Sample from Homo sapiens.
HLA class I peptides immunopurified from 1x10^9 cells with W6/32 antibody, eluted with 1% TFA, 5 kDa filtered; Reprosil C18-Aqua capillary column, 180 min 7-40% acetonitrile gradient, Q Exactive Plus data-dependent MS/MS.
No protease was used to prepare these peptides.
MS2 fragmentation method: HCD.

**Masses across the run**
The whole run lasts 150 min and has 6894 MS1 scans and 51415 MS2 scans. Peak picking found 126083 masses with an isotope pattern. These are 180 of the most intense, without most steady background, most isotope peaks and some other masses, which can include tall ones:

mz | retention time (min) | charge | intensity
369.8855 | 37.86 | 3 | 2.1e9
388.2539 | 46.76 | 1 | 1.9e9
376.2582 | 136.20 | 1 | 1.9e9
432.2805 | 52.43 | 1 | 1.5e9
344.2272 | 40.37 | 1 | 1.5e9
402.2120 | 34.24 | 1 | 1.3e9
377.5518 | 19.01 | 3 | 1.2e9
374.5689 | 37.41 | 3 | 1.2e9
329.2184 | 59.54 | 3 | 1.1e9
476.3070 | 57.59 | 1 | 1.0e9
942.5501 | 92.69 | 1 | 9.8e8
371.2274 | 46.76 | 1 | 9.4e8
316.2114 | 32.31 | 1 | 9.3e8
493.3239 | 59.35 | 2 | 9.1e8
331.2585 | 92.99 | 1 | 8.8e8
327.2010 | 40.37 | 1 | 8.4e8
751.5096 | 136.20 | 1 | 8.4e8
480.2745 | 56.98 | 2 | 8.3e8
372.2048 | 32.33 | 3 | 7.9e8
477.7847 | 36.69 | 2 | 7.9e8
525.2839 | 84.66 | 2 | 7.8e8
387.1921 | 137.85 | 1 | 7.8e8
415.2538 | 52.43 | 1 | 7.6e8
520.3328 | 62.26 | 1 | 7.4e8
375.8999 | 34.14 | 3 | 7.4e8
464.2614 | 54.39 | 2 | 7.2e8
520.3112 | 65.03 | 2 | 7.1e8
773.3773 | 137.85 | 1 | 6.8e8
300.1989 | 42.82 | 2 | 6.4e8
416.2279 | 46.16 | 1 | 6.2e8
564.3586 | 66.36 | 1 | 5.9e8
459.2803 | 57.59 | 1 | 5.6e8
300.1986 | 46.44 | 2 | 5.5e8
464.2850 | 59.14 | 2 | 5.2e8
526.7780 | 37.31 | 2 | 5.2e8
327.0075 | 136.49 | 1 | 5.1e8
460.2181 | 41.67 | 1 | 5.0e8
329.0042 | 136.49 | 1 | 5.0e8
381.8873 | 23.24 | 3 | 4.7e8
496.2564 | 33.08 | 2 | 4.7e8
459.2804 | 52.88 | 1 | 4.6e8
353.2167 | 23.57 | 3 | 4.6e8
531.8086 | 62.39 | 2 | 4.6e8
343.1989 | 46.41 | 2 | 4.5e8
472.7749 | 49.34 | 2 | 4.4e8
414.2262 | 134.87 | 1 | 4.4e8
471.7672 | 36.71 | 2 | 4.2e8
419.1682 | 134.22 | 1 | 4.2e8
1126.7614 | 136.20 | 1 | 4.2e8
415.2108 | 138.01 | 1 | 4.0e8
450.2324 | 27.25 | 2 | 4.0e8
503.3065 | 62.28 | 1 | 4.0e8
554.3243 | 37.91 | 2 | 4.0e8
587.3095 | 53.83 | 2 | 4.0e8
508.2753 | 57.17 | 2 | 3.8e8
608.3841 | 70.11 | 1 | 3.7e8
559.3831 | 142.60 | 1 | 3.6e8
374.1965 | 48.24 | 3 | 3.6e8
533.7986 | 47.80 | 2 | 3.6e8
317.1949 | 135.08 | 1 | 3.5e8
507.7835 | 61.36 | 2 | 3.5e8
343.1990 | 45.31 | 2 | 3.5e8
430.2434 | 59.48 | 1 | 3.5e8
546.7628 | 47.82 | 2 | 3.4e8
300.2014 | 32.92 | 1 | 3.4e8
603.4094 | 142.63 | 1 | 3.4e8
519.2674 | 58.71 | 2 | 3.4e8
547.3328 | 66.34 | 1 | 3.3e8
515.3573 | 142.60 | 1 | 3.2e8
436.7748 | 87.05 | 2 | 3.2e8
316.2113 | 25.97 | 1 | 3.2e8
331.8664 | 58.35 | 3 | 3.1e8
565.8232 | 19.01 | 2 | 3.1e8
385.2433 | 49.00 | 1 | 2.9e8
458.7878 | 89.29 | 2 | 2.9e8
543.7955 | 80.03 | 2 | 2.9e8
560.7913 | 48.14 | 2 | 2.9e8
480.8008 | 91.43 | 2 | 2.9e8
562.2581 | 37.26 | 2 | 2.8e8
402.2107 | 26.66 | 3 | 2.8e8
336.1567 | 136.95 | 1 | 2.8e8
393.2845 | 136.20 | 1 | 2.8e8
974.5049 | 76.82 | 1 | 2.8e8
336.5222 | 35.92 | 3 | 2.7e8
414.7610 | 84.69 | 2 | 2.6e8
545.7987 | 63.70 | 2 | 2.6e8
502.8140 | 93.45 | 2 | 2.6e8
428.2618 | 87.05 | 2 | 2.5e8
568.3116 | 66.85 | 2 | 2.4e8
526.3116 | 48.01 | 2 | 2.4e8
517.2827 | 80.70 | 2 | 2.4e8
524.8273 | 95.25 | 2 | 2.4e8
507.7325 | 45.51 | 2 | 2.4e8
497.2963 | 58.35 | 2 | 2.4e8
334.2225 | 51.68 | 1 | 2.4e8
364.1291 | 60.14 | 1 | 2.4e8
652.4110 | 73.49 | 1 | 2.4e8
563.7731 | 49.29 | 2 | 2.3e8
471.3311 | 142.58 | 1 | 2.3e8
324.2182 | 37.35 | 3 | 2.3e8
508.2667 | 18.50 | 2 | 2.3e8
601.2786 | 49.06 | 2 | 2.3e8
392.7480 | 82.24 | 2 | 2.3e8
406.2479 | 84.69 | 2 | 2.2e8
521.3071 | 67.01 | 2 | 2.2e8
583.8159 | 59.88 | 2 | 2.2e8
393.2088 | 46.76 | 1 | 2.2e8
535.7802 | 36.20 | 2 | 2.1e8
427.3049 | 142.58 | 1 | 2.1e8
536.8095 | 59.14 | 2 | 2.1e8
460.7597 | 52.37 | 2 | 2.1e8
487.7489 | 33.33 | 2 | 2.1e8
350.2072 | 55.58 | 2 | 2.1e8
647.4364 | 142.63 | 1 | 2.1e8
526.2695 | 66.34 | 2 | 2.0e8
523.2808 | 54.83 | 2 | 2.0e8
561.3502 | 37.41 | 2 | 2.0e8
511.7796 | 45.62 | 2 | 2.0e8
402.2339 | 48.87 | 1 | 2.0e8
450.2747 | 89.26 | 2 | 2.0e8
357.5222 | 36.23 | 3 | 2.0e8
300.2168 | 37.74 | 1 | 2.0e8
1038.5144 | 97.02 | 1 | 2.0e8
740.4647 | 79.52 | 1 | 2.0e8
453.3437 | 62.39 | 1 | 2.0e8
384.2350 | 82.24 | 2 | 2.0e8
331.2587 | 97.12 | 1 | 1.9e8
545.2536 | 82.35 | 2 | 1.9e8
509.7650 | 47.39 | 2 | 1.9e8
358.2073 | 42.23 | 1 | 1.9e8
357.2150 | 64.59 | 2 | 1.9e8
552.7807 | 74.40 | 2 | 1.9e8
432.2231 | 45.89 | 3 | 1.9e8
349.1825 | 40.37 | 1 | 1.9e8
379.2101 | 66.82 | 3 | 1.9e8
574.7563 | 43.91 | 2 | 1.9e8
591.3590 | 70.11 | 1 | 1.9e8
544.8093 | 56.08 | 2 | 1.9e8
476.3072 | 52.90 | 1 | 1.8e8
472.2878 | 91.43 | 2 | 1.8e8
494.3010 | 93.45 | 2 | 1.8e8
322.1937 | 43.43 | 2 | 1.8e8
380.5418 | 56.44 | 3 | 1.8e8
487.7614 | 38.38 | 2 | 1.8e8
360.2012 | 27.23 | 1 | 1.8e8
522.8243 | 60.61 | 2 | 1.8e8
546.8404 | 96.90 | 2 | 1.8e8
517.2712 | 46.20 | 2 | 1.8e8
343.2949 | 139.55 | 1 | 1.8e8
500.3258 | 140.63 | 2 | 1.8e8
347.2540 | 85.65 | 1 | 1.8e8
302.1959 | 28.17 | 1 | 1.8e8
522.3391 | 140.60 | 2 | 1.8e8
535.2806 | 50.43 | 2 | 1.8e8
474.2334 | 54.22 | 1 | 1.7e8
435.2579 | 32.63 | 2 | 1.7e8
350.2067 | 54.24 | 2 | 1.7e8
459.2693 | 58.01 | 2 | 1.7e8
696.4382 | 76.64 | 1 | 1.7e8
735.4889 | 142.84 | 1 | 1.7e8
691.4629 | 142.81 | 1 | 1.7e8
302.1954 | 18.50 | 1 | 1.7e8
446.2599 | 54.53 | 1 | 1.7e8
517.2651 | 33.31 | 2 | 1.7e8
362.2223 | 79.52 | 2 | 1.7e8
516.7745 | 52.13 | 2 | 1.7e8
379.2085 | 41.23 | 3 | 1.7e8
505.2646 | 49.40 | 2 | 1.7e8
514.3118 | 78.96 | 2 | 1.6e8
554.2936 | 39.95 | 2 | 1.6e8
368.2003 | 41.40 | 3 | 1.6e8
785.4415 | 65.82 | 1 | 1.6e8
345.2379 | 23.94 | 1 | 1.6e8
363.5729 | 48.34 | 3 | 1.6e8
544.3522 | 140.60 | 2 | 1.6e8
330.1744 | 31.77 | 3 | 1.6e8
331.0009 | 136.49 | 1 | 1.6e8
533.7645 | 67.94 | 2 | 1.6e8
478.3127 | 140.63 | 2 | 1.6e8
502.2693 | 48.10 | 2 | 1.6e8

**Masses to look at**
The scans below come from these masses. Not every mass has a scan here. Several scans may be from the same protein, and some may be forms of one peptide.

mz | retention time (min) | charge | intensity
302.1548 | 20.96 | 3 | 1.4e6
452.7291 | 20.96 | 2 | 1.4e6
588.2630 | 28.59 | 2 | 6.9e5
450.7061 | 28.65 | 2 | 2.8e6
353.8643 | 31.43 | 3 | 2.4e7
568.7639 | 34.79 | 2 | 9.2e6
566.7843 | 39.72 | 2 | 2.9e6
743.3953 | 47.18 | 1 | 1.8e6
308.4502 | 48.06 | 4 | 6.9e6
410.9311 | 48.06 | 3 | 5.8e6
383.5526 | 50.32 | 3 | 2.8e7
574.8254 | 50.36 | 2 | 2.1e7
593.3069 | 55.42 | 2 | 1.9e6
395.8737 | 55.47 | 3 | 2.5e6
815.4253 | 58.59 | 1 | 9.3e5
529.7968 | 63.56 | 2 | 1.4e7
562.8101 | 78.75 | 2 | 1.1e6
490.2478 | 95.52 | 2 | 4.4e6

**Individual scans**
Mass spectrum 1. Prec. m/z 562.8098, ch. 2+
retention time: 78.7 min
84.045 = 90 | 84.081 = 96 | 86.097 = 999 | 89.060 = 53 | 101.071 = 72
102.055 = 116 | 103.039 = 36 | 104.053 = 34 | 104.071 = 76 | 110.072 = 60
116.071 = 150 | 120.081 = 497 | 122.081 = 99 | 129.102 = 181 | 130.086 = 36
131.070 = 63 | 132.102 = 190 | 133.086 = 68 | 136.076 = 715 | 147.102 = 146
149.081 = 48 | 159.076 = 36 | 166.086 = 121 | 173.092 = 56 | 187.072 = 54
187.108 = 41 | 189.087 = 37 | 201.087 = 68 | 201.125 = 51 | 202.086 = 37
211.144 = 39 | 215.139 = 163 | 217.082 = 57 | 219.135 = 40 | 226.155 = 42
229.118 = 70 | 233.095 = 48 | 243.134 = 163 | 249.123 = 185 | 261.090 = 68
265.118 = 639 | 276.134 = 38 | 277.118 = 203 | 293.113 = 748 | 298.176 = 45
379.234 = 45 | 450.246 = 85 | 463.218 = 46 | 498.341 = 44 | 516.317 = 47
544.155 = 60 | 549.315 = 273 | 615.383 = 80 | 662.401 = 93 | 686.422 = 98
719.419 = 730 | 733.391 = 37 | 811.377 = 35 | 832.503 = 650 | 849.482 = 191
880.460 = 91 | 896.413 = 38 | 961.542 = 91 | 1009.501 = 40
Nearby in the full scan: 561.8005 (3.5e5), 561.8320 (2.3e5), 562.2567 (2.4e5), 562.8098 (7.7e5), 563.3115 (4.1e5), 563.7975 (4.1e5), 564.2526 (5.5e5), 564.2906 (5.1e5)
Suggested sequence: YEIGIVRQF (prob. 0.99)
From: Polyamine-transporting ATPase 13A3 (ATP13A3, Q9H7F0)
Interpreted peaks:
84.045 = 90 [imm E-H2O] | 84.081 = 96 [?] | 86.097 = 999 [imm L/I] | 89.060 = 53 [?] | 101.071 = 72 [imm Q]
102.055 = 116 [imm E] | 103.039 = 36 [?] | 104.053 = 34 [?] | 104.071 = 76 [?] | 110.072 = 60 [?]
116.071 = 150 [?] | 120.081 = 497 [imm F] | 122.081 = 99 [?] | 129.102 = 181 [?] | 130.086 = 36 [?]
131.070 = 63 [?] | 132.102 = 190 [?] | 133.086 = 68 [?] | 136.076 = 715 [imm Y] | 147.102 = 146 [?]
149.081 = 48 [?] | 159.076 = 36 [?] | 166.086 = 121 [y1] | 173.092 = 56 [?] | 187.072 = 54 [?]
187.108 = 41 [?] | 189.087 = 37 [?] | 201.087 = 68 [?] | 201.125 = 51 [?] | 202.086 = 37 [?]
211.144 = 39 [?] | 215.139 = 163 [internal-EI-CO] | 217.082 = 57 [?] | 219.135 = 40 [?] | 226.155 = 42 [?]
229.118 = 70 [?] | 233.095 = 48 [?] | 243.134 = 163 [internal-EI] | 249.123 = 185 [?] | 261.090 = 68 [?]
265.118 = 639 [a2] | 276.134 = 38 [y2-H2O] | 277.118 = 203 [y2-NH3] | 293.113 = 748 [b2] | 298.176 = 45 [?]
379.234 = 45 [?] | 450.246 = 85 [y3] | 463.218 = 46 [b4] | 498.341 = 44 [?] | 516.317 = 47 [?]
544.155 = 60 [?] | 549.315 = 273 [y4] | 615.383 = 80 [?] | 662.401 = 93 [y5] | 686.422 = 98 [?]
719.419 = 730 [y6] | 733.391 = 37 [?] | 811.377 = 35 [?] | 832.503 = 650 [y7] | 849.482 = 191 [?]
880.460 = 91 [?] | 896.413 = 38 [?] | 961.542 = 91 [y8] | 1009.501 = 40 [?]

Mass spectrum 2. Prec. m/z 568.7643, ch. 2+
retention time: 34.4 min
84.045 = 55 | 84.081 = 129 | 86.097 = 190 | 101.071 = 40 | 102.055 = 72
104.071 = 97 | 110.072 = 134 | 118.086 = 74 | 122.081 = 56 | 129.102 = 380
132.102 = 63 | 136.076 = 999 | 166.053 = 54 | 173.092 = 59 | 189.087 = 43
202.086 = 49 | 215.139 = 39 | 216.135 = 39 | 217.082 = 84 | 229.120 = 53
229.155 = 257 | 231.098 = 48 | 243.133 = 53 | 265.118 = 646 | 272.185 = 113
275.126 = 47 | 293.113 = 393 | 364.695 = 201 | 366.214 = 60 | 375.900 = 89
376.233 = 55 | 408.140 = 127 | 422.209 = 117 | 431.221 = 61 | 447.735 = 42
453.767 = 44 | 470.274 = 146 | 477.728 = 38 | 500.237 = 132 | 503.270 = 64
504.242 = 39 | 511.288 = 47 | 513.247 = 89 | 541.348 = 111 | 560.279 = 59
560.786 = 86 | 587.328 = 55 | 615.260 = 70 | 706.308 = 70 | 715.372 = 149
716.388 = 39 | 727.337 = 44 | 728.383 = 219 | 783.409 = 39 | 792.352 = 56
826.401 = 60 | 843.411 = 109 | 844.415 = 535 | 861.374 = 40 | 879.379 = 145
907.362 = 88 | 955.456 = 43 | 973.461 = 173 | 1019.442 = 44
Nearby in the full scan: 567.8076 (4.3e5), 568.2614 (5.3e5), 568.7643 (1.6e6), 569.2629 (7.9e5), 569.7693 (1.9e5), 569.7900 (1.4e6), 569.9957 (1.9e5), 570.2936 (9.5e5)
Suggested sequence: YEEQRTVDP (prob. 0.98)
From: Metabotropic glutamate receptor 6 (GRM6, O15303)
Interpreted peaks:
84.045 = 55 [imm E-H2O] | 84.081 = 129 [?] | 86.097 = 190 [?] | 101.071 = 40 [imm Q] | 102.055 = 72 [imm E]
104.071 = 97 [?] | 110.072 = 134 [?] | 118.086 = 74 [?] | 122.081 = 56 [?] | 129.102 = 380 [?]
132.102 = 63 [?] | 136.076 = 999 [imm Y] | 166.053 = 54 [?] | 173.092 = 59 [?] | 189.087 = 43 [?]
202.086 = 49 [?] | 215.139 = 39 [?] | 216.135 = 39 [?] | 217.082 = 84 [?] | 229.120 = 53 [?]
229.155 = 257 [?] | 231.098 = 48 [y2] | 243.133 = 53 [?] | 265.118 = 646 [a2] | 272.185 = 113 [?]
275.126 = 47 [?] | 293.113 = 393 [b2] | 364.695 = 201 [?] | 366.214 = 60 [?] | 375.900 = 89 [?]
376.233 = 55 [?] | 408.140 = 127 [?] | 422.209 = 117 [?] | 431.221 = 61 [?] | 447.735 = 42 [?]
453.767 = 44 [?] | 470.274 = 146 [?] | 477.728 = 38 [?] | 500.237 = 132 [?] | 503.270 = 64 [?]
504.242 = 39 [?] | 511.288 = 47 [?] | 513.247 = 89 [?] | 541.348 = 111 [?] | 560.279 = 59 [?]
560.786 = 86 [?] | 587.328 = 55 [?] | 615.260 = 70 [?] | 706.308 = 70 [b5] | 715.372 = 149 [y6]
716.388 = 39 [?] | 727.337 = 44 [?] | 728.383 = 219 [?] | 783.409 = 39 [?] | 792.352 = 56 [?]
826.401 = 60 [y7-H2O] | 843.411 = 109 [?] | 844.415 = 535 [y7] | 861.374 = 40 [?] | 879.379 = 145 [?]
907.362 = 88 [?] | 955.456 = 43 [y8-H2O] | 973.461 = 173 [y8] | 1019.442 = 44 [?]
Likely co-fragmented peptide: YEDPQHHPL, charge 2, m/z 568.26; its peaks: y1 132.102; y2 229.155; y3 366.214; b3 408.140; y4 503.270; y6 728.383; y7 843.411

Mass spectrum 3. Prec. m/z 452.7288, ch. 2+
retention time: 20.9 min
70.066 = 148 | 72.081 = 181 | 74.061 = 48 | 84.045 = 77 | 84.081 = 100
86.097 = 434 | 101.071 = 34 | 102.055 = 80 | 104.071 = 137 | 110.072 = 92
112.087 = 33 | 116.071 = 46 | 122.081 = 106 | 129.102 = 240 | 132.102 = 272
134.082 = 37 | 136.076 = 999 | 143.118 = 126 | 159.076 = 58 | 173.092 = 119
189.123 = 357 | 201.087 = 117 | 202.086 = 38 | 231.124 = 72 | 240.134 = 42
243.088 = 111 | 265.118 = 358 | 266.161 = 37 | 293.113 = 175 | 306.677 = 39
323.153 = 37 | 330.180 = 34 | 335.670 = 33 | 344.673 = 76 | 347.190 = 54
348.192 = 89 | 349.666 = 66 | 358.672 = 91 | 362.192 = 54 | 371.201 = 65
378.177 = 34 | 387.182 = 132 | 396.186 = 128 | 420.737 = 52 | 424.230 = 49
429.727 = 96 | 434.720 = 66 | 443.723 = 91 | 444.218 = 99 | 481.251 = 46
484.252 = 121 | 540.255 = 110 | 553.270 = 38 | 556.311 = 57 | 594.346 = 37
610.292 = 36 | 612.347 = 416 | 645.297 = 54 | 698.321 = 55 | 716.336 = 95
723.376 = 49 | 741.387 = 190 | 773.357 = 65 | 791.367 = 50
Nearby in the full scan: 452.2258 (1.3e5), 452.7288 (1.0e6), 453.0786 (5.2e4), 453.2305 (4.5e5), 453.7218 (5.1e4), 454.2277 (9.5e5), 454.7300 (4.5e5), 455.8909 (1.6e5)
Suggested sequence: YEKHSAGL (prob. 0.99)
From: Polyamine-transporting ATPase 13A3 (ATP13A3, Q9H7F0)
Interpreted peaks:
70.066 = 148 [?] | 72.081 = 181 [?] | 74.061 = 48 [?] | 84.045 = 77 [imm E-H2O] | 84.081 = 100 [imm K-NH3]
86.097 = 434 [imm L/I] | 101.071 = 34 [?] | 102.055 = 80 [imm E] | 104.071 = 137 [?] | 110.072 = 92 [imm H]
112.087 = 33 [?] | 116.071 = 46 [?] | 122.081 = 106 [?] | 129.102 = 240 [?] | 132.102 = 272 [y1]
134.082 = 37 [?] | 136.076 = 999 [imm Y] | 143.118 = 126 [?] | 159.076 = 58 [internal-SA] | 173.092 = 119 [?]
189.123 = 357 [y2] | 201.087 = 117 [?] | 202.086 = 38 [?] | 231.124 = 72 [?] | 240.134 = 42 [?]
243.088 = 111 [?] | 265.118 = 358 [a2] | 266.161 = 37 [internal-KH] | 293.113 = 175 [b2] | 306.677 = 39 [y6++]
323.153 = 37 [b5++] | 330.180 = 34 [?] | 335.670 = 33 [?] | 344.673 = 76 [?] | 347.190 = 54 [y4]
348.192 = 89 [?] | 349.666 = 66 [b6-H2O++] | 358.672 = 91 [b6++] | 362.192 = 54 [y7-H2O++] | 371.201 = 65 [y7++]
378.177 = 34 [b7-H2O++] | 387.182 = 132 [b7++] | 396.186 = 128 [?] | 420.737 = 52 [?] | 424.230 = 49 [internal-KHSA]
429.727 = 96 [?] | 434.720 = 66 [?] | 443.723 = 91 [p-H2O++] | 444.218 = 99 [p-NH3++] | 481.251 = 46 [?]
484.252 = 121 [y5] | 540.255 = 110 [b4-H2O] | 553.270 = 38 [?] | 556.311 = 57 [?] | 594.346 = 37 [?]
610.292 = 36 [?] | 612.347 = 416 [y6] | 645.297 = 54 [b5] | 698.321 = 55 [b6-H2O] | 716.336 = 95 [b6]
723.376 = 49 [y7-H2O] | 741.387 = 190 [y7] | 773.357 = 65 [b7] | 791.367 = 50 [?]

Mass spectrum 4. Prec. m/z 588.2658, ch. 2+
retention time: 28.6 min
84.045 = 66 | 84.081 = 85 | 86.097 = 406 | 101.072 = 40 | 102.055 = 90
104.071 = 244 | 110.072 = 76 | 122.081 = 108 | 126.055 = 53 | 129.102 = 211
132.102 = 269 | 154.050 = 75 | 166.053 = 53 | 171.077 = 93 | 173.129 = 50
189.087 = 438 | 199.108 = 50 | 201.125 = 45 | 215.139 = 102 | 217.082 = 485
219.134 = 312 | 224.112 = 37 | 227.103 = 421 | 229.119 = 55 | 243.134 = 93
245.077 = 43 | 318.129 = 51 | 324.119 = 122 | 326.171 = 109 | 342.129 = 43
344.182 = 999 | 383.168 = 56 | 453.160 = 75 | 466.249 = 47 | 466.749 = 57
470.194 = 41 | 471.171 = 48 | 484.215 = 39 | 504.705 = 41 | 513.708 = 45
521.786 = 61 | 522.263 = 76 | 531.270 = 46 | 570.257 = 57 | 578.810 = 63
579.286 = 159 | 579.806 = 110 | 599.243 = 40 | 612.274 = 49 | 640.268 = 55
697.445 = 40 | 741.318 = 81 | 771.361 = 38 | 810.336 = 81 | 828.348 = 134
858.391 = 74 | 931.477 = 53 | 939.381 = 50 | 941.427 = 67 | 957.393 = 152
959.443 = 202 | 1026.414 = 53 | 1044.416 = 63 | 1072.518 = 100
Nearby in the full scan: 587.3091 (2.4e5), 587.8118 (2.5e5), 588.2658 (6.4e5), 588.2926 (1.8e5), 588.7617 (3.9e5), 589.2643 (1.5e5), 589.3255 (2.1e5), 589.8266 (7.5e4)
Suggested sequence: SETSGHTQESL (prob. 0.90)
From: Proliferation marker protein Ki-67 (MKI67, P46013)
Interpreted peaks:
84.045 = 66 [imm E-H2O] | 84.081 = 85 [?] | 86.097 = 406 [imm L/I] | 101.072 = 40 [imm Q] | 102.055 = 90 [imm E]
104.071 = 244 [?] | 110.072 = 76 [imm H] | 122.081 = 108 [?] | 126.055 = 53 [?] | 129.102 = 211 [?]
132.102 = 269 [y1] | 154.050 = 75 [?] | 166.053 = 53 [?] | 171.077 = 93 [?] | 173.129 = 50 [?]
189.087 = 438 [a2] | 199.108 = 50 [?] | 201.125 = 45 [y2-H2O] | 215.139 = 102 [?] | 217.082 = 485 [b2]
219.134 = 312 [y2] | 224.112 = 37 [?] | 227.103 = 421 [?] | 229.119 = 55 [?] | 243.134 = 93 [?]
245.077 = 43 [?] | 318.129 = 51 [b3] | 324.119 = 122 [?] | 326.171 = 109 [?] | 342.129 = 43 [?]
344.182 = 999 [?] | 383.168 = 56 [internal-TSGH] | 453.160 = 75 [?] | 466.249 = 47 [?] | 466.749 = 57 [?]
470.194 = 41 [b9-H2O++] | 471.171 = 48 [?] | 484.215 = 39 [?] | 504.705 = 41 [?] | 513.708 = 45 [b10-H2O++]
521.786 = 61 [?] | 522.263 = 76 [?] | 531.270 = 46 [?] | 570.257 = 57 [?] | 578.810 = 63 [?]
579.286 = 159 [?] | 579.806 = 110 [?] | 599.243 = 40 [b6] | 612.274 = 49 [?] | 640.268 = 55 [?]
697.445 = 40 [?] | 741.318 = 81 [?] | 771.361 = 38 [y7] | 810.336 = 81 [b8-H2O] | 828.348 = 134 [b8]
858.391 = 74 [y8] | 931.477 = 53 [?] | 939.381 = 50 [b9-H2O] | 941.427 = 67 [y9-H2O] | 957.393 = 152 [b9]
959.443 = 202 [y9] | 1026.414 = 53 [b10-H2O] | 1044.416 = 63 [b10] | 1072.518 = 100 [?]

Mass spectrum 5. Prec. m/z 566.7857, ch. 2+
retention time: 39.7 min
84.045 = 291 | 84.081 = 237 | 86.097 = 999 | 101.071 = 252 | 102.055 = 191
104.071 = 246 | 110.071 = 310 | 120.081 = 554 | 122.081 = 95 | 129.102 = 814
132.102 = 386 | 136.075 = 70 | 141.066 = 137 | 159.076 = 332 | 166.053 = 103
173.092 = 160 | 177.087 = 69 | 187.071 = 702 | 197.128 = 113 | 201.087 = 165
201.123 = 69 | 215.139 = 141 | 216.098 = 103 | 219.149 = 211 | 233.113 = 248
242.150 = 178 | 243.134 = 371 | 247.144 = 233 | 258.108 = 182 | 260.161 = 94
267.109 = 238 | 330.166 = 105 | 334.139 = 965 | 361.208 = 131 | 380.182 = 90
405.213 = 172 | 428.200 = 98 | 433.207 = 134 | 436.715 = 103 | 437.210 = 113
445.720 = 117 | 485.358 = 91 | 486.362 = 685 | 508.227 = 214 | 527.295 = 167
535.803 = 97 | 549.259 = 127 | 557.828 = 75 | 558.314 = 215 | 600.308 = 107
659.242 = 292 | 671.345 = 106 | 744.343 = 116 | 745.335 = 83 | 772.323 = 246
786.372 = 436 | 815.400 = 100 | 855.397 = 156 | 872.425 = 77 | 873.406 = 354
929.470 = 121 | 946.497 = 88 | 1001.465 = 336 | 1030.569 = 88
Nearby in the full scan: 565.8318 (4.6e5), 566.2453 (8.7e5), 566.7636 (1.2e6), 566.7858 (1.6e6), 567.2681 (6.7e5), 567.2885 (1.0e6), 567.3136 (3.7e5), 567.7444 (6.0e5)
Suggested sequence: GEALRGSDSQL (prob. 0.99)
From: Breast cancer anti-estrogen resistance protein 3 (BCAR3, O75815)
Interpreted peaks:
84.045 = 291 [imm E-H2O] | 84.081 = 237 [?] | 86.097 = 999 [imm L/I] | 101.071 = 252 [imm Q] | 102.055 = 191 [imm E]
104.071 = 246 [?] | 110.071 = 310 [?] | 120.081 = 554 [?] | 122.081 = 95 [?] | 129.102 = 814 [?]
132.102 = 386 [y1] | 136.075 = 70 [?] | 141.066 = 137 [?] | 159.076 = 332 [a2] | 166.053 = 103 [?]
173.092 = 160 [?] | 177.087 = 69 [?] | 187.071 = 702 [b2] | 197.128 = 113 [?] | 201.087 = 165 [?]
201.123 = 69 [?] | 215.139 = 141 [?] | 216.098 = 103 [?] | 219.149 = 211 [?] | 233.113 = 248 [?]
242.150 = 178 [y2-H2O] | 243.134 = 371 [y2-NH3] | 247.144 = 233 [?] | 258.108 = 182 [b3] | 260.161 = 94 [y2]
267.109 = 238 [?] | 330.166 = 105 [y3-NH3] | 334.139 = 965 [?] | 361.208 = 131 [?] | 380.182 = 90 [?]
405.213 = 172 [?] | 428.200 = 98 [b9-H2O++] | 433.207 = 134 [?] | 436.715 = 103 [?] | 437.210 = 113 [b9++]
445.720 = 117 [?] | 485.358 = 91 [?] | 486.362 = 685 [?] | 508.227 = 214 [?] | 527.295 = 167 [b5]
535.803 = 97 [?] | 549.259 = 127 [?] | 557.828 = 75 [?] | 558.314 = 215 [?] | 600.308 = 107 [?]
659.242 = 292 [?] | 671.345 = 106 [b7] | 744.343 = 116 [?] | 745.335 = 83 [?] | 772.323 = 246 [?]
786.372 = 436 [b8] | 815.400 = 100 [?] | 855.397 = 156 [b9-H2O] | 872.425 = 77 [?] | 873.406 = 354 [b9]
929.470 = 121 [y9-NH3] | 946.497 = 88 [y9] | 1001.465 = 336 [b10] | 1030.569 = 88 [?]

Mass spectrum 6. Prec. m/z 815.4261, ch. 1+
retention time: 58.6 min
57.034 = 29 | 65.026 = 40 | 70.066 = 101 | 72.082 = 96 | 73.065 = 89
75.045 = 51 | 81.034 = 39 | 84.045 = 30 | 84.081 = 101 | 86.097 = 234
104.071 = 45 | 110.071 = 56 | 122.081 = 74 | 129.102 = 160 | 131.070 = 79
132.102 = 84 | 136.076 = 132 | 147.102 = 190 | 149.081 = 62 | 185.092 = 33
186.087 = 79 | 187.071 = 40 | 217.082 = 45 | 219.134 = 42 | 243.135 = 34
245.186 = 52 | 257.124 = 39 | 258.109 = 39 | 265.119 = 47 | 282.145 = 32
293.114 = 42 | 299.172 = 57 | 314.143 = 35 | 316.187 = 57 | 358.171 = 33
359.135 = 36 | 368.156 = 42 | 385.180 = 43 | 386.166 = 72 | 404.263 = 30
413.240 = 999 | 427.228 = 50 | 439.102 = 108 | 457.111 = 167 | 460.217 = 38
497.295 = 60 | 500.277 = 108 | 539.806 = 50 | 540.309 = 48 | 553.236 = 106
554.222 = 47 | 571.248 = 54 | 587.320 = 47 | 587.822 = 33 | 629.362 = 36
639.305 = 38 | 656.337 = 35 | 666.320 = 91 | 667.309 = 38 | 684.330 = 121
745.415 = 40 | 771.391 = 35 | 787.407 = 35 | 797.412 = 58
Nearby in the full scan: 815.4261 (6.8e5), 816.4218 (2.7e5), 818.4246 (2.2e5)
Suggested sequence: EGAQQGLL (prob. 0.80); alternatively GEAGAGQLL (prob. 0.05)
Different peptides fit this precursor.
Interpreted peaks for the first candidate:
57.034 = 29 [?] | 65.026 = 40 [?] | 70.066 = 101 [?] | 72.082 = 96 [?] | 73.065 = 89 [?]
75.045 = 51 [?] | 81.034 = 39 [?] | 84.045 = 30 [imm E-H2O] | 84.081 = 101 [?] | 86.097 = 234 [imm L/I]
104.071 = 45 [?] | 110.071 = 56 [?] | 122.081 = 74 [?] | 129.102 = 160 [?] | 131.070 = 79 [?]
132.102 = 84 [y1] | 136.076 = 132 [?] | 147.102 = 190 [?] | 149.081 = 62 [?] | 185.092 = 33 [?]
186.087 = 79 [internal-QG] | 187.071 = 40 [b2] | 217.082 = 45 [?] | 219.134 = 42 [?] | 243.135 = 34 [?]
245.186 = 52 [y2] | 257.124 = 39 [internal-QQ] | 258.109 = 39 [b3] | 265.119 = 47 [?] | 282.145 = 32 [?]
293.114 = 42 [?] | 299.172 = 57 [internal-QGL] | 314.143 = 35 [internal-QQG] | 316.187 = 57 [?] | 358.171 = 33 [a4]
359.135 = 36 [?] | 368.156 = 42 [b4-H2O] | 385.180 = 43 [?] | 386.166 = 72 [b4] | 404.263 = 30 [?]
413.240 = 999 [y4-NH3] | 427.228 = 50 [internal-QQGL] | 439.102 = 108 [?] | 457.111 = 167 [?] | 460.217 = 38 [?]
497.295 = 60 [?] | 500.277 = 108 [?] | 539.806 = 50 [?] | 540.309 = 48 [?] | 553.236 = 106 [b6-H2O]
554.222 = 47 [b6-NH3] | 571.248 = 54 [b6] | 587.320 = 47 [?] | 587.822 = 33 [?] | 629.362 = 36 [y6]
639.305 = 38 [?] | 656.337 = 35 [a7] | 666.320 = 91 [b7-H2O] | 667.309 = 38 [b7-NH3] | 684.330 = 121 [b7]
745.415 = 40 [?] | 771.391 = 35 [?] | 787.407 = 35 [?] | 797.412 = 58 [p-H2O]

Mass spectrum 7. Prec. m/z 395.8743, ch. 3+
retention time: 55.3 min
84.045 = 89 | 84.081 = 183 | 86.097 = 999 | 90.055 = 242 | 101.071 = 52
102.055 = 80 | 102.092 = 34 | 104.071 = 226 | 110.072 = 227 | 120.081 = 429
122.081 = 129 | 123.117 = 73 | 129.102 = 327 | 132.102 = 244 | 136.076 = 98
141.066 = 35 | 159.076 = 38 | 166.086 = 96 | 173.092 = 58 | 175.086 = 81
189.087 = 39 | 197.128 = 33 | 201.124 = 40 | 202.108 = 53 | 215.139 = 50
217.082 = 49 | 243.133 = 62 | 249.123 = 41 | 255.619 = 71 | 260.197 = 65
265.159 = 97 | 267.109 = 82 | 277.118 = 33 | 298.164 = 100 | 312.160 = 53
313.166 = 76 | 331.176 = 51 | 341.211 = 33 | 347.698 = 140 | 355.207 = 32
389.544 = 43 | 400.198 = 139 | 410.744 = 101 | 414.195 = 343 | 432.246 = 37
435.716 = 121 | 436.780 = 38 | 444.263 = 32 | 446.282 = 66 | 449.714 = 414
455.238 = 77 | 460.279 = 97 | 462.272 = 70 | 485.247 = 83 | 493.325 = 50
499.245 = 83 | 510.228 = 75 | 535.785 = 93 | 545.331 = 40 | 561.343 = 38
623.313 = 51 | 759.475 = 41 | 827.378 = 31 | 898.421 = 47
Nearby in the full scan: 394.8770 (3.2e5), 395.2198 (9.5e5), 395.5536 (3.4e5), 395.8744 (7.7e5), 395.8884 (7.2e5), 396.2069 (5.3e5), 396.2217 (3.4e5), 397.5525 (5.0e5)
Suggested sequence: LEHYFHAVVA (prob. 0.95)
From: Phosphoinositide 3-kinase regulatory subunit 6 (PIK3R6, Q5UE93)
Interpreted peaks:
84.045 = 89 [imm E-H2O] | 84.081 = 183 [?] | 86.097 = 999 [imm L/I] | 90.055 = 242 [y1] | 101.071 = 52 [?]
102.055 = 80 [imm E] | 102.092 = 34 [?] | 104.071 = 226 [?] | 110.072 = 227 [imm H] | 120.081 = 429 [imm F]
122.081 = 129 [?] | 123.117 = 73 [?] | 129.102 = 327 [?] | 132.102 = 244 [?] | 136.076 = 98 [imm Y]
141.066 = 35 [?] | 159.076 = 38 [?] | 166.086 = 96 [?] | 173.092 = 58 [?] | 175.086 = 81 [?]
189.087 = 39 [?] | 197.128 = 33 [?] | 201.124 = 40 [?] | 202.108 = 53 [?] | 215.139 = 50 [a2]
217.082 = 49 [?] | 243.133 = 62 [b2] | 249.123 = 41 [?] | 255.619 = 71 [?] | 260.197 = 65 [?]
265.159 = 97 [?] | 267.109 = 82 [internal-EH] | 277.118 = 33 [?] | 298.164 = 100 [?] | 312.160 = 53 [?]
313.166 = 76 [?] | 331.176 = 51 [?] | 341.211 = 33 [?] | 347.698 = 140 [?] | 355.207 = 32 [?]
389.544 = 43 [?] | 400.198 = 139 [?] | 410.744 = 101 [?] | 414.195 = 343 [b6++] | 432.246 = 37 [?]
435.716 = 121 [?] | 436.780 = 38 [?] | 444.263 = 32 [?] | 446.282 = 66 [?] | 449.714 = 414 [b7++]
455.238 = 77 [internal-FHAV] | 460.279 = 97 [?] | 462.272 = 70 [?] | 485.247 = 83 [?] | 493.325 = 50 [?]
499.245 = 83 [b8++] | 510.228 = 75 [?] | 535.785 = 93 [?] | 545.331 = 40 [?] | 561.343 = 38 [?]
623.313 = 51 [?] | 759.475 = 41 [?] | 827.378 = 31 [b6] | 898.421 = 47 [b7]

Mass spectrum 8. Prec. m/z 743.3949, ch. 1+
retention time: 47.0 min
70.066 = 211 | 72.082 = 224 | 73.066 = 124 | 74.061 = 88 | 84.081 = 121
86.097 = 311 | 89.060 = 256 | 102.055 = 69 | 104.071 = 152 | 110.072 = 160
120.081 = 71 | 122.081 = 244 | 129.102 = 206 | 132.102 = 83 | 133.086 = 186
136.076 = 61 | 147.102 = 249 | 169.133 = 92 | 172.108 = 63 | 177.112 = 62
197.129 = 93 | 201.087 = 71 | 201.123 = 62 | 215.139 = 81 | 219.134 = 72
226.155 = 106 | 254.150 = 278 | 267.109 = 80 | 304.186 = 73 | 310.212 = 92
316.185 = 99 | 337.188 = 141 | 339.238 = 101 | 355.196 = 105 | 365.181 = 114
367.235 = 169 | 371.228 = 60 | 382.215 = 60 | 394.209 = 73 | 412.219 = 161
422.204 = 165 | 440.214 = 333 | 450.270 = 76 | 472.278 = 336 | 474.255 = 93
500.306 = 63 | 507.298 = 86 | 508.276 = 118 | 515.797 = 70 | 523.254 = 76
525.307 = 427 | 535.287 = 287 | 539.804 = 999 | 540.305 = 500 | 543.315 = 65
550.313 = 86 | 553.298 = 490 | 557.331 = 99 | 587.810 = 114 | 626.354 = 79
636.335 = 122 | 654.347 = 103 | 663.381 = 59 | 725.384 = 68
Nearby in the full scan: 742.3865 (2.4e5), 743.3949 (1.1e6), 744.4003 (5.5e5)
Suggested sequence: GEGPVITA (prob. 0.98)
From: Lon protease homolog, mitochondrial (LONP1, P36776)
Interpreted peaks:
70.066 = 211 [imm P] | 72.082 = 224 [imm V] | 73.066 = 124 [?] | 74.061 = 88 [imm T] | 84.081 = 121 [?]
86.097 = 311 [imm L/I] | 89.060 = 256 [?] | 102.055 = 69 [imm E] | 104.071 = 152 [?] | 110.072 = 160 [?]
120.081 = 71 [?] | 122.081 = 244 [?] | 129.102 = 206 [?] | 132.102 = 83 [?] | 133.086 = 186 [?]
136.076 = 61 [?] | 147.102 = 249 [?] | 169.133 = 92 [?] | 172.108 = 63 [?] | 177.112 = 62 [?]
197.129 = 93 [?] | 201.087 = 71 [?] | 201.123 = 62 [?] | 215.139 = 81 [?] | 219.134 = 72 [?]
226.155 = 106 [?] | 254.150 = 278 [internal-GPV] | 267.109 = 80 [?] | 304.186 = 73 [y3] | 310.212 = 92 [internal-PVI]
316.185 = 99 [?] | 337.188 = 141 [?] | 339.238 = 101 [?] | 355.196 = 105 [?] | 365.181 = 114 [?]
367.235 = 169 [internal-GPVI] | 371.228 = 60 [?] | 382.215 = 60 [?] | 394.209 = 73 [?] | 412.219 = 161 [a5]
422.204 = 165 [b5-H2O] | 440.214 = 333 [b5] | 450.270 = 76 [?] | 472.278 = 336 [?] | 474.255 = 93 [?]
500.306 = 63 [y5] | 507.298 = 86 [?] | 508.276 = 118 [?] | 515.797 = 70 [?] | 523.254 = 76 [?]
525.307 = 427 [a6] | 535.287 = 287 [b6-H2O] | 539.804 = 999 [?] | 540.305 = 500 [?] | 543.315 = 65 [?]
550.313 = 86 [?] | 553.298 = 490 [b6] | 557.331 = 99 [y6] | 587.810 = 114 [?] | 626.354 = 79 [a7]
636.335 = 122 [b7-H2O] | 654.347 = 103 [b7] | 663.381 = 59 [?] | 725.384 = 68 [p-H2O]

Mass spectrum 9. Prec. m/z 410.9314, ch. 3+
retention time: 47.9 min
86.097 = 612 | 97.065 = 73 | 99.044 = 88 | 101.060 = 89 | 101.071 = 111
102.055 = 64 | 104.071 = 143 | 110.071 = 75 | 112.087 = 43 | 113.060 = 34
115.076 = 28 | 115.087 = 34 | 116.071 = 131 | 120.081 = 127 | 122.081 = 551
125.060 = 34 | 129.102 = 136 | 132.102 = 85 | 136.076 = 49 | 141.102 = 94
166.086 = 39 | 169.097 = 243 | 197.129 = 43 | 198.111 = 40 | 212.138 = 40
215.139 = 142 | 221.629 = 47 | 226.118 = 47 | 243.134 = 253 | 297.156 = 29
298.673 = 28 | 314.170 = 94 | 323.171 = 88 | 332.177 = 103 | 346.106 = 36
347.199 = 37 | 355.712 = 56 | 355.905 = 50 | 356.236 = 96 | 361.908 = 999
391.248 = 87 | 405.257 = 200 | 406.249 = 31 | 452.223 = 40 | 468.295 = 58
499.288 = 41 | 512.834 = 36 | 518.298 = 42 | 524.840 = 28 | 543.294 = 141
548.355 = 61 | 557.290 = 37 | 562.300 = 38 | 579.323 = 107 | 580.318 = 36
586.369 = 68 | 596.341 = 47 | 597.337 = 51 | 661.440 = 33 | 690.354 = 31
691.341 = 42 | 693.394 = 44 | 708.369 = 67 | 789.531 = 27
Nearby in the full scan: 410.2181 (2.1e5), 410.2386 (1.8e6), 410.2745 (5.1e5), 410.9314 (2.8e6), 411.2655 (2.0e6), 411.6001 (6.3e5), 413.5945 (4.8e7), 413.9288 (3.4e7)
Suggested sequence: RERKILIRF (prob. 0.99)
From: Phosphatase and actin regulator 1 (PHACTR1, Q9C0D0)
Interpreted peaks:
86.097 = 612 [imm L/I] | 97.065 = 73 [?] | 99.044 = 88 [?] | 101.060 = 89 [?] | 101.071 = 111 [?]
102.055 = 64 [imm E] | 104.071 = 143 [?] | 110.071 = 75 [?] | 112.087 = 43 [imm R-NH3] | 113.060 = 34 [?]
115.076 = 28 [?] | 115.087 = 34 [?] | 116.071 = 131 [?] | 120.081 = 127 [imm F] | 122.081 = 551 [?]
125.060 = 34 [?] | 129.102 = 136 [?] | 132.102 = 85 [?] | 136.076 = 49 [?] | 141.102 = 94 [?]
166.086 = 39 [y1] | 169.097 = 243 [?] | 197.129 = 43 [?] | 198.111 = 40 [?] | 212.138 = 40 [?]
215.139 = 142 [?] | 221.629 = 47 [b3++] | 226.118 = 47 [?] | 243.134 = 253 [?] | 297.156 = 29 [?]
298.673 = 28 [?] | 314.170 = 94 [?] | 323.171 = 88 [?] | 332.177 = 103 [?] | 346.106 = 36 [?]
347.199 = 37 [?] | 355.712 = 56 [?] | 355.905 = 50 [?] | 356.236 = 96 [?] | 361.908 = 999 [?]
391.248 = 87 [?] | 405.257 = 200 [p-NH3+++] | 406.249 = 31 [?] | 452.223 = 40 [?] | 468.295 = 58 [?]
499.288 = 41 [?] | 512.834 = 36 [?] | 518.298 = 42 [?] | 524.840 = 28 [b8-NH3++] | 543.294 = 141 [?]
548.355 = 61 [y4] | 557.290 = 37 [?] | 562.300 = 38 [?] | 579.323 = 107 [?] | 580.318 = 36 [?]
586.369 = 68 [?] | 596.341 = 47 [?] | 597.337 = 51 [?] | 661.440 = 33 [y5] | 690.354 = 31 [?]
691.341 = 42 [?] | 693.394 = 44 [?] | 708.369 = 67 [?] | 789.531 = 27 [y6]

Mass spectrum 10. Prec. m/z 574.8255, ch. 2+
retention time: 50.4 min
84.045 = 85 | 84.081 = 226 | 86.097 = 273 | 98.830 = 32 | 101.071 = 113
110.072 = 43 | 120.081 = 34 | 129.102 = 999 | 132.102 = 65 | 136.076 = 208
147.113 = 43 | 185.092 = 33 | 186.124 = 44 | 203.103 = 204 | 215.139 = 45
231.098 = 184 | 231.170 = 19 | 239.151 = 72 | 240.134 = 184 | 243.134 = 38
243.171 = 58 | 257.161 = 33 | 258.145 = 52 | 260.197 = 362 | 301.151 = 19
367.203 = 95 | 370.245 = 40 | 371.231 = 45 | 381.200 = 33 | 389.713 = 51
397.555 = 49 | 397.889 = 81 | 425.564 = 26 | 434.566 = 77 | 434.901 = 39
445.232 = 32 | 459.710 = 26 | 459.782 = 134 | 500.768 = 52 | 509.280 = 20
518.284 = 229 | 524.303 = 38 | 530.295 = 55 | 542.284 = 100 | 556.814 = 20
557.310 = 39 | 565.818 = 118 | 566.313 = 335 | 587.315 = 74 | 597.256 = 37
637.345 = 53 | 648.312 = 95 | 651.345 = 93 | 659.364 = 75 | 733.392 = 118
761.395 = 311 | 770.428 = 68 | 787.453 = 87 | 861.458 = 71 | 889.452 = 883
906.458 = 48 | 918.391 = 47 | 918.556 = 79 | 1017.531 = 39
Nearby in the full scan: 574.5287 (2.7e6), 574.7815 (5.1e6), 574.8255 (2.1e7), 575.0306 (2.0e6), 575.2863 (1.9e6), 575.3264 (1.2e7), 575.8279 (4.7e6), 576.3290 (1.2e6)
Suggested sequence: TEFRNIQKL (prob. 0.99)
From: Proliferation marker protein Ki-67 (MKI67, P46013)
Interpreted peaks:
84.045 = 85 [imm E-H2O] | 84.081 = 226 [imm K-NH3] | 86.097 = 273 [imm L/I] | 98.830 = 32 [?] | 101.071 = 113 [imm Q]
110.072 = 43 [?] | 120.081 = 34 [imm F] | 129.102 = 999 [?] | 132.102 = 65 [y1] | 136.076 = 208 [?]
147.113 = 43 [?] | 185.092 = 33 [?] | 186.124 = 44 [?] | 203.103 = 204 [a2] | 215.139 = 45 [?]
231.098 = 184 [b2] | 231.170 = 19 [?] | 239.151 = 72 [?] | 240.134 = 184 [?] | 243.134 = 38 [?]
243.171 = 58 [y2-NH3] | 257.161 = 33 [internal-QK] | 258.145 = 52 [?] | 260.197 = 362 [y2] | 301.151 = 19 [?]
367.203 = 95 [?] | 370.245 = 40 [y3-H2O] | 371.231 = 45 [y3-NH3] | 381.200 = 33 [b6++] | 389.713 = 51 [?]
397.555 = 49 [?] | 397.889 = 81 [?] | 425.564 = 26 [?] | 434.566 = 77 [?] | 434.901 = 39 [?]
445.232 = 32 [b7++] | 459.710 = 26 [?] | 459.782 = 134 [y7++] | 500.768 = 52 [b8-NH3++] | 509.280 = 20 [b8++]
518.284 = 229 [?] | 524.303 = 38 [y8++] | 530.295 = 55 [?] | 542.284 = 100 [?] | 556.814 = 20 [?]
557.310 = 39 [?] | 565.818 = 118 [p-H2O++] | 566.313 = 335 [p-NH3++] | 587.315 = 74 [?] | 597.256 = 37 [?]
637.345 = 53 [?] | 648.312 = 95 [b5] | 651.345 = 93 [?] | 659.364 = 75 [?] | 733.392 = 118 [?]
761.395 = 311 [b6] | 770.428 = 68 [?] | 787.453 = 87 [?] | 861.458 = 71 [a7] | 889.452 = 883 [b7]
906.458 = 48 [?] | 918.391 = 47 [?] | 918.556 = 79 [y7] | 1017.531 = 39 [?]

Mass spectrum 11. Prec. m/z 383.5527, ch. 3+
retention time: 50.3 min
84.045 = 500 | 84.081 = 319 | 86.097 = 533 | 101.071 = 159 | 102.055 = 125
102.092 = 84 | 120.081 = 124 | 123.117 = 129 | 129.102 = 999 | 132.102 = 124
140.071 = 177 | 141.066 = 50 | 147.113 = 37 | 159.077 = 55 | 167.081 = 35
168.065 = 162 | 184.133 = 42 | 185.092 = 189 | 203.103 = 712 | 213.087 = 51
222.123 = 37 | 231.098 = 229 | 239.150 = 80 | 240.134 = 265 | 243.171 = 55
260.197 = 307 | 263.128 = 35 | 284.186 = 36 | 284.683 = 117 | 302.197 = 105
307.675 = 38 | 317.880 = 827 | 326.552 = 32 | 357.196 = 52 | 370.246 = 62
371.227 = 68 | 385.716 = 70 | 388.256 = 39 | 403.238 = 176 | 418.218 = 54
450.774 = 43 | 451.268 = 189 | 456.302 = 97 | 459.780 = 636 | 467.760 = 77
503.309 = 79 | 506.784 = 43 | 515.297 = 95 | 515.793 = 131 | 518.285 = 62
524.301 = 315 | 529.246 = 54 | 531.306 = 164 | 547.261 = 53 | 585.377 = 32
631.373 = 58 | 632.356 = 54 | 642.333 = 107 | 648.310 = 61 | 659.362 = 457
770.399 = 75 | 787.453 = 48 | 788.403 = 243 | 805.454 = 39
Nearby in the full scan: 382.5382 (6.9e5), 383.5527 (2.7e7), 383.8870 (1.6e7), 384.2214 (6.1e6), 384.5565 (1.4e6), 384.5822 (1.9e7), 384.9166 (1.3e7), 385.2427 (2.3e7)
Same neutral mass as scan 10, in a different charge state and at about the same time. Recurring here: that scan's b2, b5, y1, y2, y7++ and y8++.
Suggested sequence: TEFRNIQKL (prob. 0.99)
From: Proliferation marker protein Ki-67 (MKI67, P46013)
Interpreted peaks:
84.045 = 500 [imm E-H2O] | 84.081 = 319 [imm K-NH3] | 86.097 = 533 [imm L/I] | 101.071 = 159 [imm Q] | 102.055 = 125 [imm E]
102.092 = 84 [?] | 120.081 = 124 [imm F] | 123.117 = 129 [?] | 129.102 = 999 [?] | 132.102 = 124 [y1]
140.071 = 177 [?] | 141.066 = 50 [?] | 147.113 = 37 [?] | 159.077 = 55 [?] | 167.081 = 35 [?]
168.065 = 162 [?] | 184.133 = 42 [?] | 185.092 = 189 [?] | 203.103 = 712 [a2] | 213.087 = 51 [b2-H2O]
222.123 = 37 [?] | 231.098 = 229 [b2] | 239.150 = 80 [?] | 240.134 = 265 [?] | 243.171 = 55 [y2-NH3]
260.197 = 307 [y2] | 263.128 = 35 [?] | 284.186 = 36 [?] | 284.683 = 117 [?] | 302.197 = 105 [?]
307.675 = 38 [?] | 317.880 = 827 [?] | 326.552 = 32 [?] | 357.196 = 52 [?] | 370.246 = 62 [y3-H2O]
371.227 = 68 [y3-NH3] | 385.716 = 70 [?] | 388.256 = 39 [y3] | 403.238 = 176 [?] | 418.218 = 54 [internal-FRN]
450.774 = 43 [?] | 451.268 = 189 [y7-NH3++] | 456.302 = 97 [?] | 459.780 = 636 [y7++] | 467.760 = 77 [?]
503.309 = 79 [?] | 506.784 = 43 [?] | 515.297 = 95 [y8-H2O++] | 515.793 = 131 [y8-NH3++] | 518.285 = 62 [?]
524.301 = 315 [y8++] | 529.246 = 54 [?] | 531.306 = 164 [internal-FRNI] | 547.261 = 53 [internal-EFRN] | 585.377 = 32 [?]
631.373 = 58 [?] | 632.356 = 54 [?] | 642.333 = 107 [?] | 648.310 = 61 [b5] | 659.362 = 457 [?]
770.399 = 75 [?] | 787.453 = 48 [?] | 788.403 = 243 [?] | 805.454 = 39 [?]

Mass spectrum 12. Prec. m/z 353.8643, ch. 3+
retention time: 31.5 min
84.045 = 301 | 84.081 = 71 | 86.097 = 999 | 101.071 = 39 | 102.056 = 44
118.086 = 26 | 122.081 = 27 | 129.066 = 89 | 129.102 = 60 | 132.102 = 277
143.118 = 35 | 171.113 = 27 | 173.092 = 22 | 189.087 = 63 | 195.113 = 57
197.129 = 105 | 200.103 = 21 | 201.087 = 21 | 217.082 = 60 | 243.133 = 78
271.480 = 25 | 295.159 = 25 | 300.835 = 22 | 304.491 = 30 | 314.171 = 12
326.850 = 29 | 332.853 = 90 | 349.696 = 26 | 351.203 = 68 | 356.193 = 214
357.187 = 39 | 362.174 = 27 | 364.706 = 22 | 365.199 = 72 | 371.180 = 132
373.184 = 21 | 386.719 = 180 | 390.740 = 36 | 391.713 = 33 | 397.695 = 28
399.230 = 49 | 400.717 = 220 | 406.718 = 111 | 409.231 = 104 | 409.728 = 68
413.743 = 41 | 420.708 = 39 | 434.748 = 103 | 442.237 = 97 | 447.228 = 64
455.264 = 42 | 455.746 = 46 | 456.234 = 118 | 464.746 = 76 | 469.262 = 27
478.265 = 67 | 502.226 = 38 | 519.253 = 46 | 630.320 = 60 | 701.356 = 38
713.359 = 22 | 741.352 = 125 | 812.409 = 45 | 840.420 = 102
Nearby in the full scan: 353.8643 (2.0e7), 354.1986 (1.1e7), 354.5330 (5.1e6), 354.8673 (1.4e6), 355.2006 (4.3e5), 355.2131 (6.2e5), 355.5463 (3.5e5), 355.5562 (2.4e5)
Suggested sequence: SEREKVAQL (prob. 0.99)
From: pre-rRNA 2'-O-ribose RNA methyltransferase FTSJ3 (FTSJ3, Q8IY81)
Interpreted peaks:
84.045 = 301 [imm E-H2O] | 84.081 = 71 [imm K-NH3] | 86.097 = 999 [imm L/I] | 101.071 = 39 [imm Q] | 102.056 = 44 [imm E]
118.086 = 26 [?] | 122.081 = 27 [?] | 129.066 = 89 [?] | 129.102 = 60 [?] | 132.102 = 277 [y1]
143.118 = 35 [internal-VA-CO] | 171.113 = 27 [internal-VA] | 173.092 = 22 [?] | 189.087 = 63 [a2] | 195.113 = 57 [?]
197.129 = 105 [?] | 200.103 = 21 [internal-AQ] | 201.087 = 21 [?] | 217.082 = 60 [b2] | 243.133 = 78 [y2-NH3]
271.480 = 25 [?] | 295.159 = 25 [?] | 300.835 = 22 [?] | 304.491 = 30 [?] | 314.171 = 12 [y3-NH3]
326.850 = 29 [?] | 332.853 = 90 [?] | 349.696 = 26 [?] | 351.203 = 68 [?] | 356.193 = 214 [b6-H2O++]
357.187 = 39 [?] | 362.174 = 27 [?] | 364.706 = 22 [?] | 365.199 = 72 [b6++] | 371.180 = 132 [?]
373.184 = 21 [b3] | 386.719 = 180 [?] | 390.740 = 36 [?] | 391.713 = 33 [b7-H2O++] | 397.695 = 28 [?]
399.230 = 49 [?] | 400.717 = 220 [b7++] | 406.718 = 111 [?] | 409.231 = 104 [?] | 409.728 = 68 [?]
413.743 = 41 [y7-NH3++] | 420.708 = 39 [?] | 434.748 = 103 [?] | 442.237 = 97 [?] | 447.228 = 64 [?]
455.264 = 42 [?] | 455.746 = 46 [b8-H2O++] | 456.234 = 118 [b8-NH3++] | 464.746 = 76 [b8++] | 469.262 = 27 [?]
478.265 = 67 [y8-NH3++] | 502.226 = 38 [b4] | 519.253 = 46 [?] | 630.320 = 60 [b5] | 701.356 = 38 [?]
713.359 = 22 [?] | 741.352 = 125 [?] | 812.409 = 45 [?] | 840.420 = 102 [?]

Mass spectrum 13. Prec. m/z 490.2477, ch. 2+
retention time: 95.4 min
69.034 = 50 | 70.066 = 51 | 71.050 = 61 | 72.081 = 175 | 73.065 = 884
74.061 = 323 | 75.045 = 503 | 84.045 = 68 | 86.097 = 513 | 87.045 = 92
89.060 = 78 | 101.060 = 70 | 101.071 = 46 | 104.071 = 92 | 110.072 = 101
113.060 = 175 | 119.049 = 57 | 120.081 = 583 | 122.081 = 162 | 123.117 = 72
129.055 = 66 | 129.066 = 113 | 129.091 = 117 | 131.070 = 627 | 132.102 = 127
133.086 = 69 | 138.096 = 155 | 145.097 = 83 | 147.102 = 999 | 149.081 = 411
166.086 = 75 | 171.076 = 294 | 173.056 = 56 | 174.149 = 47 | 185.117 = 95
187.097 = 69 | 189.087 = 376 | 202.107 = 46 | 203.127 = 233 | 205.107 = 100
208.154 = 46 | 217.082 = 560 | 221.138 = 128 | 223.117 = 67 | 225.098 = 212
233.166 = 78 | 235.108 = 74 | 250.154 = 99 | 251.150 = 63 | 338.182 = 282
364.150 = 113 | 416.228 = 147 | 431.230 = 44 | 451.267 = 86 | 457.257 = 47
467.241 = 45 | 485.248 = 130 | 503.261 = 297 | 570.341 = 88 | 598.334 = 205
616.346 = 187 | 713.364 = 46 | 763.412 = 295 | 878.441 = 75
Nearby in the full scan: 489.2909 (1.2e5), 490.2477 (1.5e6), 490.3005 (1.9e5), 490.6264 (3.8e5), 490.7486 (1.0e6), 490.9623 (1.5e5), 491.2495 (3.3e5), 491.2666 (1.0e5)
Suggested sequence: no confident match

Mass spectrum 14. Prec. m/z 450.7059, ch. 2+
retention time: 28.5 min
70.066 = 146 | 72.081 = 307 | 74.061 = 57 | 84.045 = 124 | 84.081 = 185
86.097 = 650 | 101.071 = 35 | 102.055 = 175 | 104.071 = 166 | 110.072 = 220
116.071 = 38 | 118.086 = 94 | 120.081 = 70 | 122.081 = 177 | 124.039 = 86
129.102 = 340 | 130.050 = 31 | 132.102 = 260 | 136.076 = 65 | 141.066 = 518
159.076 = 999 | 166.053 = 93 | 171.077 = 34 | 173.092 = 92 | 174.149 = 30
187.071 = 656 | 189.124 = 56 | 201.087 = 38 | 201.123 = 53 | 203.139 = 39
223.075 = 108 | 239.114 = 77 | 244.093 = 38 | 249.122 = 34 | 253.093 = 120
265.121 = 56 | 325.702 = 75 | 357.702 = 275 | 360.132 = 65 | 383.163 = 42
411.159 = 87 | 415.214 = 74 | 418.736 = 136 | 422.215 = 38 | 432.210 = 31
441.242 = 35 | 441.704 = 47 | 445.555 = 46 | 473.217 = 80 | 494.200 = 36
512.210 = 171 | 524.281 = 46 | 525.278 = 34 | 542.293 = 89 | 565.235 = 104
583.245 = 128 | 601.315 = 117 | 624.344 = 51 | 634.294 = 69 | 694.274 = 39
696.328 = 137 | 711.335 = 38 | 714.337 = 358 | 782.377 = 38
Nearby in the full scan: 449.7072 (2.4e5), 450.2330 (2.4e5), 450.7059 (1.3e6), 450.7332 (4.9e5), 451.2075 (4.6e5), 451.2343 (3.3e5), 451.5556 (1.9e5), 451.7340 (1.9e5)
Suggested sequence: GEGDTHTAL (prob. 0.99)
From: DDB1- and CUL4-associated factor 11 (DCAF11, Q8TEB1)
Interpreted peaks:
70.066 = 146 [?] | 72.081 = 307 [?] | 74.061 = 57 [imm T] | 84.045 = 124 [imm E-H2O] | 84.081 = 185 [?]
86.097 = 650 [imm L/I] | 101.071 = 35 [?] | 102.055 = 175 [imm E] | 104.071 = 166 [?] | 110.072 = 220 [imm H]
116.071 = 38 [?] | 118.086 = 94 [?] | 120.081 = 70 [?] | 122.081 = 177 [?] | 124.039 = 86 [?]
129.102 = 340 [?] | 130.050 = 31 [?] | 132.102 = 260 [y1] | 136.076 = 65 [?] | 141.066 = 518 [?]
159.076 = 999 [a2] | 166.053 = 93 [?] | 171.077 = 34 [?] | 173.092 = 92 [internal-TA] | 174.149 = 30 [?]
187.071 = 656 [b2] | 189.124 = 56 [?] | 201.087 = 38 [?] | 201.123 = 53 [?] | 203.139 = 39 [y2]
223.075 = 108 [?] | 239.114 = 77 [internal-TH] | 244.093 = 38 [b3] | 249.122 = 34 [?] | 253.093 = 120 [?]
265.121 = 56 [?] | 325.702 = 75 [?] | 357.702 = 275 [?] | 360.132 = 65 [?] | 383.163 = 42 [?]
411.159 = 87 [internal-GDTH] | 415.214 = 74 [?] | 418.736 = 136 [?] | 422.215 = 38 [?] | 432.210 = 31 [?]
441.242 = 35 [y4] | 441.704 = 47 [p-H2O++] | 445.555 = 46 [?] | 473.217 = 80 [?] | 494.200 = 36 [?]
512.210 = 171 [?] | 524.281 = 46 [y5-H2O] | 525.278 = 34 [?] | 542.293 = 89 [y5] | 565.235 = 104 [?]
583.245 = 128 [?] | 601.315 = 117 [?] | 624.344 = 51 [?] | 634.294 = 69 [?] | 694.274 = 39 [?]
696.328 = 137 [y7-H2O] | 711.335 = 38 [?] | 714.337 = 358 [y7] | 782.377 = 38 [?]

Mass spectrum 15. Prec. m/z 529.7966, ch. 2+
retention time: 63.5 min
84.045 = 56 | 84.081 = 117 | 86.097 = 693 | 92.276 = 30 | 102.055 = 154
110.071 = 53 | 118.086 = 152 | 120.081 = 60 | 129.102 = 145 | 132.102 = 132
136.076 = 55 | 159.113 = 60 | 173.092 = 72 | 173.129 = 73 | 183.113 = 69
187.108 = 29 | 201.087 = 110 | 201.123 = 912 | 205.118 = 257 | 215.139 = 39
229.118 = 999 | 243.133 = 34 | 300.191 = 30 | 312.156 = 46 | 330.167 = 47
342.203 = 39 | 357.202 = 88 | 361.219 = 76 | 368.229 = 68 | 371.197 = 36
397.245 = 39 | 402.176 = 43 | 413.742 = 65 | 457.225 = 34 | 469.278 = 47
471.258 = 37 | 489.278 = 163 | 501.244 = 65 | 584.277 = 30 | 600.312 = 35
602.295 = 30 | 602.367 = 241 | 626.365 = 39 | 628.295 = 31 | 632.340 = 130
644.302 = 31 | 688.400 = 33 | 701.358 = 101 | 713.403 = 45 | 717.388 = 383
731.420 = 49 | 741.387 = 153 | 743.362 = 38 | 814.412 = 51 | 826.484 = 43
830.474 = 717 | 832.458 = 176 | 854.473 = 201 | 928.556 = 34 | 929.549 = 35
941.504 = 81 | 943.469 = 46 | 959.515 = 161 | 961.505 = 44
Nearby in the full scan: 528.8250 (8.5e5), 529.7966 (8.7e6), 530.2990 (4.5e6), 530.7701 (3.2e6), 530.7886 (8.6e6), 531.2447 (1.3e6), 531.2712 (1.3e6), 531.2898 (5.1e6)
Suggested sequence: VELDLQRSV (prob. 0.99)
From: Phosphoinositide 3-kinase regulatory subunit 6 (PIK3R6, Q5UE93)
Interpreted peaks:
84.045 = 56 [imm E-H2O] | 84.081 = 117 [?] | 86.097 = 693 [imm L/I] | 92.276 = 30 [?] | 102.055 = 154 [imm E]
110.071 = 53 [?] | 118.086 = 152 [y1] | 120.081 = 60 [?] | 129.102 = 145 [?] | 132.102 = 132 [?]
136.076 = 55 [?] | 159.113 = 60 [?] | 173.092 = 72 [?] | 173.129 = 73 [?] | 183.113 = 69 [?]
187.108 = 29 [y2-H2O] | 201.087 = 110 [?] | 201.123 = 912 [a2] | 205.118 = 257 [y2] | 215.139 = 39 [internal-EL-CO]
229.118 = 999 [b2] | 243.133 = 34 [internal-EL] | 300.191 = 30 [?] | 312.156 = 46 [?] | 330.167 = 47 [?]
342.203 = 39 [b3] | 357.202 = 88 [?] | 361.219 = 76 [y3] | 368.229 = 68 [?] | 371.197 = 36 [?]
397.245 = 39 [?] | 402.176 = 43 [?] | 413.742 = 65 [?] | 457.225 = 34 [b4] | 469.278 = 47 [?]
471.258 = 37 [b8++] | 489.278 = 163 [y4] | 501.244 = 65 [?] | 584.277 = 30 [?] | 600.312 = 35 [?]
602.295 = 30 [?] | 602.367 = 241 [y5] | 626.365 = 39 [?] | 628.295 = 31 [?] | 632.340 = 130 [?]
644.302 = 31 [?] | 688.400 = 33 [?] | 701.358 = 101 [?] | 713.403 = 45 [?] | 717.388 = 383 [y6]
731.420 = 49 [?] | 741.387 = 153 [?] | 743.362 = 38 [?] | 814.412 = 51 [?] | 826.484 = 43 [?]
830.474 = 717 [y7] | 832.458 = 176 [?] | 854.473 = 201 [b7] | 928.556 = 34 [?] | 929.549 = 35 [?]
941.504 = 81 [b8] | 943.469 = 46 [?] | 959.515 = 161 [y8] | 961.505 = 44 [?]
Likely co-fragmented peptide: VETVYTHVL, charge 2, m/z 530.79; its peaks: y1 132.102; b3 330.167; y3 368.229; y4 469.278; y5 632.340; y7 832.458; y8 961.505

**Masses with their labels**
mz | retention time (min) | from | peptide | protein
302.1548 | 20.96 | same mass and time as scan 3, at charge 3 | YEKHSAGL | ATP13A3
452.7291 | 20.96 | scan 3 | YEKHSAGL | ATP13A3
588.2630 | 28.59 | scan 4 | SETSGHTQESL | MKI67
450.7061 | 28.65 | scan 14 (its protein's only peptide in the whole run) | GEGDTHTAL | DCAF11 (rests on one peptide)
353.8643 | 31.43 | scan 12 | SEREKVAQL | FTSJ3
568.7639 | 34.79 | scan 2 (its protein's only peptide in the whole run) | YEEQRTVDP | GRM6 (rests on one peptide)
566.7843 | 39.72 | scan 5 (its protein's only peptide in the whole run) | GEALRGSDSQL | BCAR3 (rests on one peptide)
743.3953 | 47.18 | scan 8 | GEGPVITA | LONP1
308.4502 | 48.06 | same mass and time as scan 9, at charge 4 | RERKILIRF | PHACTR1
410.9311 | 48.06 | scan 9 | RERKILIRF | PHACTR1
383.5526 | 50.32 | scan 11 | TEFRNIQKL | MKI67
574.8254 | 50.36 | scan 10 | TEFRNIQKL | MKI67
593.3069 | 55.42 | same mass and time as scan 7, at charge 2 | LEHYFHAVVA | PIK3R6
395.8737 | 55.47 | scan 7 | LEHYFHAVVA | PIK3R6
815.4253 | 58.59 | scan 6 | EGAQQGLL (uncertain) | -
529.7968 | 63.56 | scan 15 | VELDLQRSV | PIK3R6
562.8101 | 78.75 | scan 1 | YEIGIVRQF | ATP13A3
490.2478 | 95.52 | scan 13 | unknown | -

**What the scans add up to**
- Scans 1 and 3: 2 peptides of Polyamine-transporting ATPase 13A3 (ATP13A3, Q9H7F0). These scans cover residues 172-179 and 618-626 of its 1226 residues.
- Scans 4, 10 and 11: 2 peptides of Proliferation marker protein Ki-67 (MKI67, P46013). These scans cover residues 879-887 and 2686-2696 of its 3256 residues.
- Scans 7 and 15: 2 peptides of Phosphoinositide 3-kinase regulatory subunit 6 (PIK3R6, Q5UE93). These scans cover residues 6-14 and 222-231 of its 754 residues.